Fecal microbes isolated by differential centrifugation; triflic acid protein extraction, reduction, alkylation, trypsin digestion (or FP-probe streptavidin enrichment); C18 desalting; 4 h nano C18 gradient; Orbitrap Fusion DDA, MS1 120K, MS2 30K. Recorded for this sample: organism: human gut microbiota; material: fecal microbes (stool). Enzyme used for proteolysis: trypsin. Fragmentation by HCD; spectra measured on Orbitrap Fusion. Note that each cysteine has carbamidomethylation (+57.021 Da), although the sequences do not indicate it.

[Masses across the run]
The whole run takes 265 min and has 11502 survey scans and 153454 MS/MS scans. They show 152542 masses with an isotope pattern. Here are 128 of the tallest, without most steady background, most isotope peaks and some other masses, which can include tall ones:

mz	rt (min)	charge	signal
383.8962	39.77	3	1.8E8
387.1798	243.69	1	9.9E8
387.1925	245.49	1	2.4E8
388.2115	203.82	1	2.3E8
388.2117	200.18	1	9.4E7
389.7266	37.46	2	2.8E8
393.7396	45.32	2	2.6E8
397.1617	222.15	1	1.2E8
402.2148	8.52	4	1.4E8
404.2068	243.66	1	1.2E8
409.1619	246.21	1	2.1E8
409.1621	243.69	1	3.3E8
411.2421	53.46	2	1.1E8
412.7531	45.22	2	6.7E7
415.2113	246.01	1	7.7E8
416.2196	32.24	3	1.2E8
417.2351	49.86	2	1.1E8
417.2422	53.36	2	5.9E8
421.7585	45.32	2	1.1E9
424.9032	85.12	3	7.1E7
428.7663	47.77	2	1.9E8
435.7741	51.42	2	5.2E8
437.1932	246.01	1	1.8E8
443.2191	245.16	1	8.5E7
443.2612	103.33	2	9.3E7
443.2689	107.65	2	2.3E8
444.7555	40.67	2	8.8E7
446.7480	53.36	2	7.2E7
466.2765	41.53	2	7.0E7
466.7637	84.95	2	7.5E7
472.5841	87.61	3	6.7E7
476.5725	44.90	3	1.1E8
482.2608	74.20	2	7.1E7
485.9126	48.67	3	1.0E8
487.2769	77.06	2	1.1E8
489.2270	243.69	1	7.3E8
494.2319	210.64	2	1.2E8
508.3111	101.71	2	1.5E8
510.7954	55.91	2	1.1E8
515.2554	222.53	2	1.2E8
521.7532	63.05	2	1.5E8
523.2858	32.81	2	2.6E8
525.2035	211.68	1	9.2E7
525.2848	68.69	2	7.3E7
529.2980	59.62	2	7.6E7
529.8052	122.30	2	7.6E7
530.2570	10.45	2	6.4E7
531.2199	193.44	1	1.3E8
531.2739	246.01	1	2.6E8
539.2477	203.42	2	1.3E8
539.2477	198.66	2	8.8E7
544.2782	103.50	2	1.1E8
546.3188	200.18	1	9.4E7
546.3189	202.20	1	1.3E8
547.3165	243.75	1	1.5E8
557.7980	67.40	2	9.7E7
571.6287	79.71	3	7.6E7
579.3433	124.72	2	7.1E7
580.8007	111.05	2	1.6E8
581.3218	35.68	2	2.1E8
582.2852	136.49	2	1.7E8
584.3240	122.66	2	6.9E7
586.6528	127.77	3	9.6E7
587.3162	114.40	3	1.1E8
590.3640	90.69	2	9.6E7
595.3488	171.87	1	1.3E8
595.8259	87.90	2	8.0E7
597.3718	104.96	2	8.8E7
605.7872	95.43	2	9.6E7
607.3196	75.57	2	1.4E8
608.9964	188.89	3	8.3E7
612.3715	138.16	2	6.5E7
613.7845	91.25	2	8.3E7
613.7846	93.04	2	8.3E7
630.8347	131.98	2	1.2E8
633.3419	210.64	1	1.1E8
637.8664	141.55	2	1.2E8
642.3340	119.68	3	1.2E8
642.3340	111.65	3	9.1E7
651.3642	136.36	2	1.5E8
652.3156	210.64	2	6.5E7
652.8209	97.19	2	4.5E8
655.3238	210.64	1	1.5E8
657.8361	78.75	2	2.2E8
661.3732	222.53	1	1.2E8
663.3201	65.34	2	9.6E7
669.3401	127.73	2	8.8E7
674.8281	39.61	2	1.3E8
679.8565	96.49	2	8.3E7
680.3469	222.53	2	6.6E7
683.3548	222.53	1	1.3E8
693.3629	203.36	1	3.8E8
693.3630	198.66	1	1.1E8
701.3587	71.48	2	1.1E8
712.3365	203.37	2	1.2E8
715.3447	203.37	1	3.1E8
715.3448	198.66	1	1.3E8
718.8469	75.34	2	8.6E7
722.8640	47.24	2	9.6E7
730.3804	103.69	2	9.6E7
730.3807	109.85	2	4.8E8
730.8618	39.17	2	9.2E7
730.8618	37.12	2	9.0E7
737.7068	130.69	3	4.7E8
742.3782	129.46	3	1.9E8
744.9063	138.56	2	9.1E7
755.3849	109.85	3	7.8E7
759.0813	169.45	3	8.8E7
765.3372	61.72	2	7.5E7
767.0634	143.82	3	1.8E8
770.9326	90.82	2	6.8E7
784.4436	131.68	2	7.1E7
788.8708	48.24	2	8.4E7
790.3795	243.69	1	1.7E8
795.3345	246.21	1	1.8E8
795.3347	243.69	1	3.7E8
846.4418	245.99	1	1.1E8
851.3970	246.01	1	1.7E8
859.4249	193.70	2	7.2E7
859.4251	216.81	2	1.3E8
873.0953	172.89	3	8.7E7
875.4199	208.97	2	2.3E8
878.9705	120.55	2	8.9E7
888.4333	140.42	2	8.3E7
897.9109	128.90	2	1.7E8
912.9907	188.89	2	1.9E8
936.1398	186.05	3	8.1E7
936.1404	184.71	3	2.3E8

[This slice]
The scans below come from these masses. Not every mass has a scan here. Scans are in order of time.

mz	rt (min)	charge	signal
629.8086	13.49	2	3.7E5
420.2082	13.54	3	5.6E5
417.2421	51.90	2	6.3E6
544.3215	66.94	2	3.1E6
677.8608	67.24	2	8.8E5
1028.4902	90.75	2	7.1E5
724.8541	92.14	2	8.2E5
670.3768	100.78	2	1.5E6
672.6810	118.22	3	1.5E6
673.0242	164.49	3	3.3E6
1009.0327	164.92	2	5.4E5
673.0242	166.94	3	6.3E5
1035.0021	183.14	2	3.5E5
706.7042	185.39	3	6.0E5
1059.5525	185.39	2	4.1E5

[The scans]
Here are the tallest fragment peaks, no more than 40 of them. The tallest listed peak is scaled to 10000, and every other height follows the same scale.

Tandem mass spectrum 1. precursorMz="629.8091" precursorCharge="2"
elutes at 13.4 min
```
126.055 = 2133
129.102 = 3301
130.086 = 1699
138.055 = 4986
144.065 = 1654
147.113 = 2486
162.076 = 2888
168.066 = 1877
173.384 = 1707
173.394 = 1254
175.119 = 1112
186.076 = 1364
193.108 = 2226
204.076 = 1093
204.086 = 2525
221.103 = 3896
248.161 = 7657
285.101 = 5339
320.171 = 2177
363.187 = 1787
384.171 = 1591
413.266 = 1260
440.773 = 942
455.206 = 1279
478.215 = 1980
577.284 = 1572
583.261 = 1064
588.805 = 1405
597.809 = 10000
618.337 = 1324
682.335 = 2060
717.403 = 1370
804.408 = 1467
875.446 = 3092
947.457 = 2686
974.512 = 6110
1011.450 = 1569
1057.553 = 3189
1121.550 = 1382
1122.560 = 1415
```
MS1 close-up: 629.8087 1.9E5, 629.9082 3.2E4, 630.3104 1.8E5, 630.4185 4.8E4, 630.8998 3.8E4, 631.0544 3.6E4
Candidates:
1. HM[Oxidation]VAQVVDDTK, firm, 99%
Identified fragments:
597.809 → p-64^2
248.161 → y2
974.512 → y9
285.101 → b2
221.103 → b2-64
129.102 → y1-18
1057.553 → y10-64
875.446 → y8
947.457 → b9-64
147.113 → y1
320.171 → b3-64
682.335 → b6
478.215 → y4
363.187 → y3
130.086 → y1-17
384.171 → b3
577.284 → y5
1011.450 → b9
804.408 → y7
1122.560 → y10 M+1
1121.550 → y10
717.403 → b7-64
618.337 → b6-64
455.206 → b4
583.261 → b5

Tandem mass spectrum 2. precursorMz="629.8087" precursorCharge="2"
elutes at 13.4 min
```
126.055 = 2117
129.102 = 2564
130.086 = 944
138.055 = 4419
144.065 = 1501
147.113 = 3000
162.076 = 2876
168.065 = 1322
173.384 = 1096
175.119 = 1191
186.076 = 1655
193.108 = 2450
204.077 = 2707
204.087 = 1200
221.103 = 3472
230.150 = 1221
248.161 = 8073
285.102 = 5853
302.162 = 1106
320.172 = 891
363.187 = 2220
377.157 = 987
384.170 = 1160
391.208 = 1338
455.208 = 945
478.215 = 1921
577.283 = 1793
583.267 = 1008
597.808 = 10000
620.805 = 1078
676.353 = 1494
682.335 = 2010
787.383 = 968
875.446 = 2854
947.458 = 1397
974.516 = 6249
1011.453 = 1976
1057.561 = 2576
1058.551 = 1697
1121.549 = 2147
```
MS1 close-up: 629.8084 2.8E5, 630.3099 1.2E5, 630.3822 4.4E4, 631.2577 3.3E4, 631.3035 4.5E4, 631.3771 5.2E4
The same precursor as scan 1 and at about the same time. The peaks in common include scan 1's y1, y2, y3, y4, y5, y8, y9 and y10.
Candidates:
1. HM[Oxidation]VAQVVDDTK, firm, 99%
Identified fragments:
597.808 → p-64^2
248.161 → y2
974.516 → y9
285.102 → b2
221.103 → b2-64
147.113 → y1
875.446 → y8
129.102 → y1-18
363.187 → y3
1121.549 → y10
682.335 → b6
1011.453 → b9
478.215 → y4
577.283 → y5
676.353 → y6
947.458 → b9-64
391.208 → b7^2
230.150 → y2-18
384.170 → b3
620.805 → p-18^2
583.267 → b5
787.383 → y7-17
455.208 → b4
130.086 → y1-17
320.172 → b3-64

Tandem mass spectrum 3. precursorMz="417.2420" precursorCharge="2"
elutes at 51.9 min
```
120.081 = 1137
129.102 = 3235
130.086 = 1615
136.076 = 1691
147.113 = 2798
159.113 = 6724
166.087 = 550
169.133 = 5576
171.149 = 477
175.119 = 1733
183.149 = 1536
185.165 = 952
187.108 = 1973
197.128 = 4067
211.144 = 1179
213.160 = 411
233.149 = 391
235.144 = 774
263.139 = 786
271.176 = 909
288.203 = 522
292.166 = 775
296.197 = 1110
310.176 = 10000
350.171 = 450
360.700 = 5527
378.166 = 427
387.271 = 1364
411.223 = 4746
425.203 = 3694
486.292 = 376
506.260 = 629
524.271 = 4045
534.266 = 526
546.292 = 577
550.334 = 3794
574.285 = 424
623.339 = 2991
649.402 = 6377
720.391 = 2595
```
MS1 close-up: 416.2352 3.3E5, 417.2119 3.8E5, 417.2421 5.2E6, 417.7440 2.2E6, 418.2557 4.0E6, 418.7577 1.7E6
Candidates:
1. LPVVDYK, firm, 99%
Identified fragments:
310.176 → y2
169.133 → PV-28 internal
360.700 → y6^2
411.223 → PVVD internal
197.128 → PV internal
524.271 → y4
425.203 → y3
129.102 → y1-18
623.339 → y5
147.113 → y1
720.391 → y6
136.076 → Y immonium
130.086 → y1-17
183.149 → a2
211.144 → b2
296.197 → PVV internal
292.166 → y2-18
506.260 → y4-18
378.166 → VDY internal
574.285 → PVVDY internal

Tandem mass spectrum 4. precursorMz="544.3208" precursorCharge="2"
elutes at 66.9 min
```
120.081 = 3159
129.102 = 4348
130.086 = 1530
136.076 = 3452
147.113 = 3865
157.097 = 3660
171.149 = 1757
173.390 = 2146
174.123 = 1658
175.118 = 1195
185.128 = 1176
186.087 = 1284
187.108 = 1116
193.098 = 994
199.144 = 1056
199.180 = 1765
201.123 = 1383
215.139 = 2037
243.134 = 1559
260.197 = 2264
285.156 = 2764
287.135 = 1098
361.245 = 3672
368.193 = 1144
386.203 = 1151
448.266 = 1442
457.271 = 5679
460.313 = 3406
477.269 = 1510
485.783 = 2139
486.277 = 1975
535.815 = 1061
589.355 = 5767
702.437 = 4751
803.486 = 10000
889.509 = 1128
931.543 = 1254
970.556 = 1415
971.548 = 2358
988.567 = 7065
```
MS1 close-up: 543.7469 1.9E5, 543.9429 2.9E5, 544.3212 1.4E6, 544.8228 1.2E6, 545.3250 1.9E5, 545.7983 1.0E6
Candidates:
1. VGQTLEVTLK, firm, 99%
Identified fragments:
803.486 → y7
988.567 → y9
589.355 → y5
457.271 → y8-18^2
702.437 → y6
129.102 → a2
147.113 → y1
361.245 → y3
157.097 → b2
460.313 → y4
285.156 → b3
971.548 → y9-17
260.197 → y2
485.783 → y9-18^2
215.139 → TL internal
486.277 → y9-17^2
243.134 → LE internal
130.086 → y1-17
970.556 → y9-18
201.123 → VT internal
186.087 → GQ internal
931.543 → y8
386.203 → b4
368.193 → b4-18
287.135 → GQT internal

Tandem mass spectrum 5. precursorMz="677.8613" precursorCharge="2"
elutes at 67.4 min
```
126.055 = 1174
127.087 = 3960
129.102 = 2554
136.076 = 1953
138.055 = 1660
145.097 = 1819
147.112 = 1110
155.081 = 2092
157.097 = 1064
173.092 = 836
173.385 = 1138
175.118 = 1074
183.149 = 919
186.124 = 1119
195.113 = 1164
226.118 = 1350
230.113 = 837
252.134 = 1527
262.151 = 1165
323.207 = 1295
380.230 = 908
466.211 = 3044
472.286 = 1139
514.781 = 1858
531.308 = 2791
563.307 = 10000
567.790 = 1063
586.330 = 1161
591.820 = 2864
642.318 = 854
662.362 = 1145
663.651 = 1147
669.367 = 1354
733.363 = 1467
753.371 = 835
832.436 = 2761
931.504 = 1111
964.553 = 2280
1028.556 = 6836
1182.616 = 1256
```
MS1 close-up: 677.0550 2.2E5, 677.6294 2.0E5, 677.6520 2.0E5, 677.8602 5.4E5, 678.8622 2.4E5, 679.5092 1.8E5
Candidates:
1. TAGPPVVM[Oxidation]NPISR, firm, 99%
Identified fragments:
563.307 → y10^2
1028.556 → y9
591.820 → y11^2
531.308 → y10-64^2
832.436 → y7
964.553 → y9-64
155.081 → b2-18
514.781 → y9^2
145.097 → a2
252.134 → GPP internal
733.363 → y6
669.367 → y6-64
226.118 → AGP internal
1182.616 → y11
262.151 → y2
195.113 → PP internal
586.330 → y5
472.286 → y4
931.504 → y8
175.118 → y1
230.113 → b3
173.092 → b2

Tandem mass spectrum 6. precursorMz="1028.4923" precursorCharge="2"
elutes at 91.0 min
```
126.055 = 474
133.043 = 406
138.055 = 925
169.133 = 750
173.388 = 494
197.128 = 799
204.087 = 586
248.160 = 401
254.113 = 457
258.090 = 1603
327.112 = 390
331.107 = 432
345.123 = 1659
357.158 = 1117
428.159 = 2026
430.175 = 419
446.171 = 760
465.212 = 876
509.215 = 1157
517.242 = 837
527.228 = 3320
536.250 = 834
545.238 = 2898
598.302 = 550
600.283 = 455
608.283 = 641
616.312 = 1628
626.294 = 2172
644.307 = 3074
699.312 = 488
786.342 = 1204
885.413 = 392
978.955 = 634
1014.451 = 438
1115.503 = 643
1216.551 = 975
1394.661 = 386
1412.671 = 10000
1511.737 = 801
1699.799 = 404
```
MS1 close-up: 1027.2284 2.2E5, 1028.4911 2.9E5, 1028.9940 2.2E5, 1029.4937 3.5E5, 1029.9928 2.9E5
Candidates:
1. VPCSTVPVTTEVSYAGCTK, firm, 99%
Identified fragments:
1412.671 → y13
527.228 → b5-18
644.307 → b6
545.238 → b5
626.294 → b6-18
345.123 → PCS internal
616.312 → a6
258.090 → PC internal
786.342 → y7
357.158 → b3
1216.551 → y11
465.212 → y4
517.242 → a5
536.250 → y5
1511.737 → y14
197.128 → b2
446.171 → PCST internal
169.133 → a2
1115.503 → y10
978.955 → y18^2
699.312 → y6
1014.451 → y9
133.043 → C(cam) immonium
248.160 → y2
885.413 → y8
327.112 → PCS-18 internal
1394.661 → y13-18

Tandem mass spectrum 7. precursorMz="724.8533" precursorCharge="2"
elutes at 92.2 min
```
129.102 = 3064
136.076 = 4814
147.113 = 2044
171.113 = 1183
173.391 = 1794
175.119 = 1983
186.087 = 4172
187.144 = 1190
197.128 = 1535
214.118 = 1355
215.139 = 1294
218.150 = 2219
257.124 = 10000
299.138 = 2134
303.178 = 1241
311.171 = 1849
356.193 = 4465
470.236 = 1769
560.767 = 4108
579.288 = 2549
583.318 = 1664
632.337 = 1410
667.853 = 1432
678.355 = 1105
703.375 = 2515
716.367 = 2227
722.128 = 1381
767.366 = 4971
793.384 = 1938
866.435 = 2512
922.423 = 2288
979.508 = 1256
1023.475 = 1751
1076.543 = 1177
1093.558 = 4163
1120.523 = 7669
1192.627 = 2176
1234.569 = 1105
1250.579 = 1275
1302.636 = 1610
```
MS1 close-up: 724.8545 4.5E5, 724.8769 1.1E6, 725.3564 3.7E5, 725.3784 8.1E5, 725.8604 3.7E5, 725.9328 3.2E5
Candidates:
1. LTNPTEDVFEQR, firm, 99%
Identified fragments:
1120.523 → y9
560.767 → y9^2
579.288 → y4
922.423 → y7
175.119 → y1
793.384 → y6
311.171 → b3-18
1023.475 → y8
197.128 → b2-18
215.139 → b2
303.178 → y2
187.144 → a2
1234.569 → y10
678.355 → y5

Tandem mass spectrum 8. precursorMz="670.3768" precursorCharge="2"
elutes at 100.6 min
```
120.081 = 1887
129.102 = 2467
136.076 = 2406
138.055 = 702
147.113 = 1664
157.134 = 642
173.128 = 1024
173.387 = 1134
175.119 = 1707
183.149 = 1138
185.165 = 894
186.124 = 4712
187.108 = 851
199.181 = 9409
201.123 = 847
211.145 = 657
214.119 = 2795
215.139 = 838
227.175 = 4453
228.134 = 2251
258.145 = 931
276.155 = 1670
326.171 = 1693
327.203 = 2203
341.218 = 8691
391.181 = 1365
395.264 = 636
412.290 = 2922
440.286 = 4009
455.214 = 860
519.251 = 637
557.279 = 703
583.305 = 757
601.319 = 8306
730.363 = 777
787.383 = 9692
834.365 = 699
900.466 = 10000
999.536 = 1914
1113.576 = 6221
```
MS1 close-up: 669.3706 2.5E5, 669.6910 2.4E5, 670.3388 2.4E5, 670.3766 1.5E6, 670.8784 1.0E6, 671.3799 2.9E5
Candidates:
1. IINVIGEPIDEK, firm, 99%
Identified fragments:
900.466 → y8
787.383 → y7
199.181 → a2
341.218 → b3
601.319 → y5
1113.576 → y10
186.124 → NV-28 internal
227.175 → b2
440.286 → b4
412.290 → a4
214.119 → NV internal
129.102 → y1-18
228.134 → IN internal
327.203 → INV internal
999.536 → y9
326.171 → PID internal
276.155 → y2
147.113 → y1
391.181 → y3
183.149 → PI-28 internal
258.145 → y2-18
455.214 → EPID internal
730.363 → y6
583.305 → y5-18
211.145 → PI internal

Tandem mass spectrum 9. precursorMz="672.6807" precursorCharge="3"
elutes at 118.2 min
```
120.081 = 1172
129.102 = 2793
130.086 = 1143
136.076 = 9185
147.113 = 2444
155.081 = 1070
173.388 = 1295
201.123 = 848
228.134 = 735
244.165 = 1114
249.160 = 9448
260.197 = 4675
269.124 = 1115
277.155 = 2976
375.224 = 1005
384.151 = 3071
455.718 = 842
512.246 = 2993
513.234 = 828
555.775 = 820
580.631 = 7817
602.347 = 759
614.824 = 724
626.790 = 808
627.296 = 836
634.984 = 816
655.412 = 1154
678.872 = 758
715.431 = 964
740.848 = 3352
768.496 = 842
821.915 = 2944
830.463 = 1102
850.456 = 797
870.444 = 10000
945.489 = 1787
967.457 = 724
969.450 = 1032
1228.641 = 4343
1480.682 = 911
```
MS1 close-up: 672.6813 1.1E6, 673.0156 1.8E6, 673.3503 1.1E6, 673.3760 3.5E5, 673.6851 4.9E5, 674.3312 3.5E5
Candidates:
1. IYPGNDKPSVDDLNLDIK, firm, 99%
Identified fragments:
870.444 → y16^2
249.160 → a2
136.076 → Y immonium
580.631 → y16^3
260.197 → y2
1228.641 → y11
384.151 → PGND internal
512.246 → PGNDK internal
277.155 → b2
821.915 → y15^2
129.102 → y1-18
147.113 → y1
945.489 → y8
130.086 → y1-17
269.124 → PGN internal
830.463 → y7
155.081 → PG internal
375.224 → y3
715.431 → y6
627.296 → PSVDDL internal
634.984 → y17^3
602.347 → y5
678.872 → y12^2
228.134 → LN internal
614.824 → y11^2

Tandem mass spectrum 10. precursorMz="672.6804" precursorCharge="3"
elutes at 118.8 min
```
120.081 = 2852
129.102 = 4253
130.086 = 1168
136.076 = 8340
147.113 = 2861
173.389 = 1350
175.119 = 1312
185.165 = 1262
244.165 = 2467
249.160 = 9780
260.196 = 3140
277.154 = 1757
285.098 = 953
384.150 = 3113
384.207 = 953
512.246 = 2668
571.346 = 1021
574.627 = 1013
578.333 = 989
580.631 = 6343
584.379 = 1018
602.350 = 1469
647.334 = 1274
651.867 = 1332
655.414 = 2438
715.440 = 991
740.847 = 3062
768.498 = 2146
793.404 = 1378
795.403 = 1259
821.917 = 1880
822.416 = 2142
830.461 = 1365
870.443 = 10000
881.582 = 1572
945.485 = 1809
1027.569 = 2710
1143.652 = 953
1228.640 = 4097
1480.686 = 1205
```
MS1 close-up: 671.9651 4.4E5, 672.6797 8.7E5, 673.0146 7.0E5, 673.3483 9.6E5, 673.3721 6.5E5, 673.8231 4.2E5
The same precursor as scan 9. The peaks in common include scan 9's y5, y6, y7, y8, y11, y15^2, y16^2 and y16^3.
Candidates:
1. IYPGNDKPSVDDLNLDIK, firm, 99%
Identified fragments:
870.443 → y16^2
249.160 → a2
136.076 → Y immonium
580.631 → y16^3
129.102 → y1-18
1228.640 → y11
260.196 → y2
384.150 → PGND internal
147.113 → y1
512.246 → PGNDK internal
822.416 → y15^2 M+1
821.917 → y15^2
945.485 → y8
277.154 → b2
602.350 → y5
793.404 → y14^2
830.461 → y7
130.086 → y1-17
715.440 → y6

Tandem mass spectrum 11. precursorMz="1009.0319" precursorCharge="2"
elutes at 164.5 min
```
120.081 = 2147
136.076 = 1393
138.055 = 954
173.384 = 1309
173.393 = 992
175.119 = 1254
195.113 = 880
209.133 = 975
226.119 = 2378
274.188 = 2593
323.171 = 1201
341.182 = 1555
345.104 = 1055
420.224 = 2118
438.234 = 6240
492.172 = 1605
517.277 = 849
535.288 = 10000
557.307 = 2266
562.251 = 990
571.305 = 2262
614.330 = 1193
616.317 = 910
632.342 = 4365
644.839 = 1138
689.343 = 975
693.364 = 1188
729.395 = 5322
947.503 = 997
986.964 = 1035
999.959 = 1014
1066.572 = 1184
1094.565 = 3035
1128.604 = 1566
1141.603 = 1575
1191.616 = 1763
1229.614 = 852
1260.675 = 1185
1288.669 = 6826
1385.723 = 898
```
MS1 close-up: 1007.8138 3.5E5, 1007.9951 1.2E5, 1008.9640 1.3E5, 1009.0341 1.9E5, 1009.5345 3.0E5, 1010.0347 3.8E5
Candidates:
1. PPPPPAPYGPGIFPPPPPQP, good, 90%
Identified fragments:
535.288 → y5
1288.669 → b13
438.234 → y4
729.395 → y7
632.342 → y6
226.119 → y2-18
557.307 → b6
120.081 → F immonium
420.224 → y4-18
1141.603 → b12
341.182 → y3
136.076 → Y immonium
323.171 → y3-18
614.330 → PPPPPQ internal
1260.675 → a13
1385.723 → b14
195.113 → b2
517.277 → PPPPQ internal

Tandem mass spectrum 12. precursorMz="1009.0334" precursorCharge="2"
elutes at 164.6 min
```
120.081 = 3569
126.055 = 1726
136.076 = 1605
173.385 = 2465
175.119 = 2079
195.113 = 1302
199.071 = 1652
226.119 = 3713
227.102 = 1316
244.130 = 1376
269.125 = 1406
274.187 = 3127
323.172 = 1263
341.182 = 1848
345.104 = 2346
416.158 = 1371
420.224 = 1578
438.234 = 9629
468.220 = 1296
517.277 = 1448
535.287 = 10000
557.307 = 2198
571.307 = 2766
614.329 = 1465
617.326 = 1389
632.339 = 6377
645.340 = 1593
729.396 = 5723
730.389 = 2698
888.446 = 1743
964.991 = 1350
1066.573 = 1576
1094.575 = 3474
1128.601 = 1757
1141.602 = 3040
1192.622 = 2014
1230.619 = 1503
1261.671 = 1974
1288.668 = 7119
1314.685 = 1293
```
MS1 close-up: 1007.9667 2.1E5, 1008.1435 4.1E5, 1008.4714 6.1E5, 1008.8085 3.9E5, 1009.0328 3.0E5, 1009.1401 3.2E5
The same precursor as scan 11 and at about the same time. The peaks in common include scan 11's b6, b12, b13, y3, y4, y5, y6 and y7.
Candidates:
1. PPPPPAPYGPGIFPPPPPQP, good, 90%
Identified fragments:
535.287 → y5
438.234 → y4
1288.668 → b13
632.339 → y6
729.396 → y7
226.119 → y2-18
120.081 → F immonium
1141.602 → b12
557.307 → b6
341.182 → y3
136.076 → Y immonium
420.224 → y4-18
614.329 → PPPPPQ internal
517.277 → PPPPQ internal
244.130 → y2
227.102 → y2-17
195.113 → b2
323.172 → y3-18

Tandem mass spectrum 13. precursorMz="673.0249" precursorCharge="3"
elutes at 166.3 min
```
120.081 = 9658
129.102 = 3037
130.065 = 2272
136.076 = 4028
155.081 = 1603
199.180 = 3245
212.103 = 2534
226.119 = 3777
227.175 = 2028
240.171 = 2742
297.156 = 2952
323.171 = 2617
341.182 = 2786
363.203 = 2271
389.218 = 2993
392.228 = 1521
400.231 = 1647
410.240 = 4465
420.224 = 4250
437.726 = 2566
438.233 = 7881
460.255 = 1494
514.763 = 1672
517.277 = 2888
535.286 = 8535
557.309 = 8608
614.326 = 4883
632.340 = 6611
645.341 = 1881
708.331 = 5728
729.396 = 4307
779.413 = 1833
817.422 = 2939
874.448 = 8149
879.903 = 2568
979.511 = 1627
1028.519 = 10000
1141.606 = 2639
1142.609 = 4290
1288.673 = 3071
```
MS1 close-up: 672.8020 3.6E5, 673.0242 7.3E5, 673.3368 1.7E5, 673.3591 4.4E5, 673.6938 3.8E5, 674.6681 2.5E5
Same neutral mass as scan 12, at another charge, but 2 min later. Recurring here: that scan's b6, b12, b13, y3, y4, y5, y6 and y7.
Candidates:
1. PPPPPAPYGPGIFPPPPPQP, firm, 99%
Identified fragments:
1028.519 → b11
120.081 → F immonium
557.309 → b6
535.286 → y5
874.448 → b9
438.233 → y4
632.340 → y6
614.326 → PPPPPQ internal
729.396 → y7
420.224 → y4-18
136.076 → Y immonium
226.119 → y2-18
1288.673 → b13
389.218 → b4
817.422 → b8
517.277 → PPPPQ internal
341.182 → y3
1141.606 → b12
323.171 → y3-18
212.103 → GPG internal
363.203 → PPPA internal
155.081 → GP internal
460.255 → PPPPA internal

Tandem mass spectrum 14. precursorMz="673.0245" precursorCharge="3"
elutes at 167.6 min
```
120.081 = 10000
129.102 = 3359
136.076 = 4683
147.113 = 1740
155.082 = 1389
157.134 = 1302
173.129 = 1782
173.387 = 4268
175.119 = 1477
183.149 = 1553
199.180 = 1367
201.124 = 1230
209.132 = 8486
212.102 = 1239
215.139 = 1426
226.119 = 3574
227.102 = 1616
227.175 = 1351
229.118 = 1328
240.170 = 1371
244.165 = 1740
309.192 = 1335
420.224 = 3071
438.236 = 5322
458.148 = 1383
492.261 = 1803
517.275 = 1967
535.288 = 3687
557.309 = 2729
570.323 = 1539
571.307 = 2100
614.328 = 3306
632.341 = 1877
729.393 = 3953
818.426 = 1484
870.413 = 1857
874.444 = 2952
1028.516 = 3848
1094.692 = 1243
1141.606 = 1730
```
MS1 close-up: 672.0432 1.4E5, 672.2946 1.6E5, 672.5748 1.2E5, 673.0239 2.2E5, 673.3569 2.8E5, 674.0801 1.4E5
Same neutral mass as scan 12, at another charge, but 3 min later. The peaks in common include scan 12's b6, b12, y4, y5, y6 and y7.
Candidates:
1. PPPPPAPYGPGIFPPPPPQP, good, 90%
Identified fragments:
120.081 → F immonium
438.236 → y4
136.076 → Y immonium
729.393 → y7
1028.516 → b11
535.288 → y5
226.119 → y2-18
614.328 → PPPPPQ internal
420.224 → y4-18
874.444 → b9
557.309 → b6
517.275 → PPPPQ internal
632.341 → y6
1141.606 → b12
227.102 → y2-17
155.082 → GP internal
212.102 → GPG internal

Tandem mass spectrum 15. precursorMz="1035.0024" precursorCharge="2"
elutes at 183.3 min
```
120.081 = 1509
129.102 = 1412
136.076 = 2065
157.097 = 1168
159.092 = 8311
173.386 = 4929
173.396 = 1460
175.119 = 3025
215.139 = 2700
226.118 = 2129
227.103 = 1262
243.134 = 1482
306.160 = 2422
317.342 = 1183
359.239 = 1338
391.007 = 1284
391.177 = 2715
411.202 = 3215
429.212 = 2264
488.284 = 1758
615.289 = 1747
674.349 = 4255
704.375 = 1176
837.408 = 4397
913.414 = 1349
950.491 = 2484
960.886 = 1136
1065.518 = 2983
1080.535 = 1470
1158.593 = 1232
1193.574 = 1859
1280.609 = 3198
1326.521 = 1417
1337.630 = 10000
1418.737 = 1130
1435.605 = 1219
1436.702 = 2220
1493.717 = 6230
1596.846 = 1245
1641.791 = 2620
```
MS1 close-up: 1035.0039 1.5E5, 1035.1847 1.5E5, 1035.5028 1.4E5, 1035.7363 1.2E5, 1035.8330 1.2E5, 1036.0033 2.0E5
Candidates:
1. EIWFGVGSQDLYGEEALR, firm, 99%
Identified fragments:
1337.630 → y12
159.092 → W immonium
1493.717 → y14
837.408 → y7
674.349 → y6
411.202 → b3-18
1280.609 → y11
175.119 → y1
1065.518 → y9
391.177 → WFG internal
215.139 → a2
950.491 → y8
429.212 → b3
1436.702 → y13
136.076 → Y immonium
1193.574 → y10
488.284 → y4
615.289 → b5-18
120.081 → F immonium
243.134 → b2
129.102 → GV-28 internal
359.239 → y3
157.097 → GV internal

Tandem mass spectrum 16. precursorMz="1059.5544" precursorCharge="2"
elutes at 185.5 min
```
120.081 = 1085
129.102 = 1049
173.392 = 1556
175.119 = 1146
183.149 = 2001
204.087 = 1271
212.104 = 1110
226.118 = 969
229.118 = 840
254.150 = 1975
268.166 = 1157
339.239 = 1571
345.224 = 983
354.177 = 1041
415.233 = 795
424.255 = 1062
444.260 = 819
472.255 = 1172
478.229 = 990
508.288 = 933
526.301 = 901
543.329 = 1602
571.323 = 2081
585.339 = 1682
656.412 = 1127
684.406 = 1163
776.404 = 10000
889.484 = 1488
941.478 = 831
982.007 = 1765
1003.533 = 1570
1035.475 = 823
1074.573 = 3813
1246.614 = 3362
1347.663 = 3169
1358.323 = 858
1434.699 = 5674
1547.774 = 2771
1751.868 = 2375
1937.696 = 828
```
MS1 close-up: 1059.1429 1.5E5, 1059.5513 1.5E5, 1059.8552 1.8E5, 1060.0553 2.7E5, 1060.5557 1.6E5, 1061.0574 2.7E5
Candidates:
1. VGPLGFLSTGDANLPGNYGLR, firm, 99%
Identified fragments:
776.404 → y7
1434.699 → y14
1074.573 → y10
1246.614 → y12
1347.663 → y13
1547.774 → y15
1751.868 → y17
571.323 → b6
254.150 → b3
543.329 → a6
1003.533 → y9
889.484 → y8
684.406 → b7
268.166 → GPL internal
175.119 → y1
656.412 → a7
120.081 → F immonium
424.255 → b5
129.102 → a2
345.224 → y3
508.288 → y4
415.233 → PLGF internal

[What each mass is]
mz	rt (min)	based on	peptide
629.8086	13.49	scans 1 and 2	HM[Oxidation]VAQVVDDTK
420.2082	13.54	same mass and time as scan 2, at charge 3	HM[Oxidation]VAQVVDDTK
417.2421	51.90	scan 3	LPVVDYK
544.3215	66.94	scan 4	VGQTLEVTLK
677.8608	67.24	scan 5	TAGPPVVM[Oxidation]NPISR
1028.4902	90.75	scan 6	VPCSTVPVTTEVSYAGCTK
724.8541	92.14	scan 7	LTNPTEDVFEQR
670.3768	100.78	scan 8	IINVIGEPIDEK
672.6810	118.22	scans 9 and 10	IYPGNDKPSVDDLNLDIK
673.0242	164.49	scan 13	PPPPPAPYGPGIFPPPPPQP
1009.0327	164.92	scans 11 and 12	PPPPPAPYGPGIFPPPPPQP
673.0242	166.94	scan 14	PPPPPAPYGPGIFPPPPPQP
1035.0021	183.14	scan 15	EIWFGVGSQDLYGEEALR
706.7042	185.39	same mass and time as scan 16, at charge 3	VGPLGFLSTGDANLPGNYGLR
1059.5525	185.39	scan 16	VGPLGFLSTGDANLPGNYGLR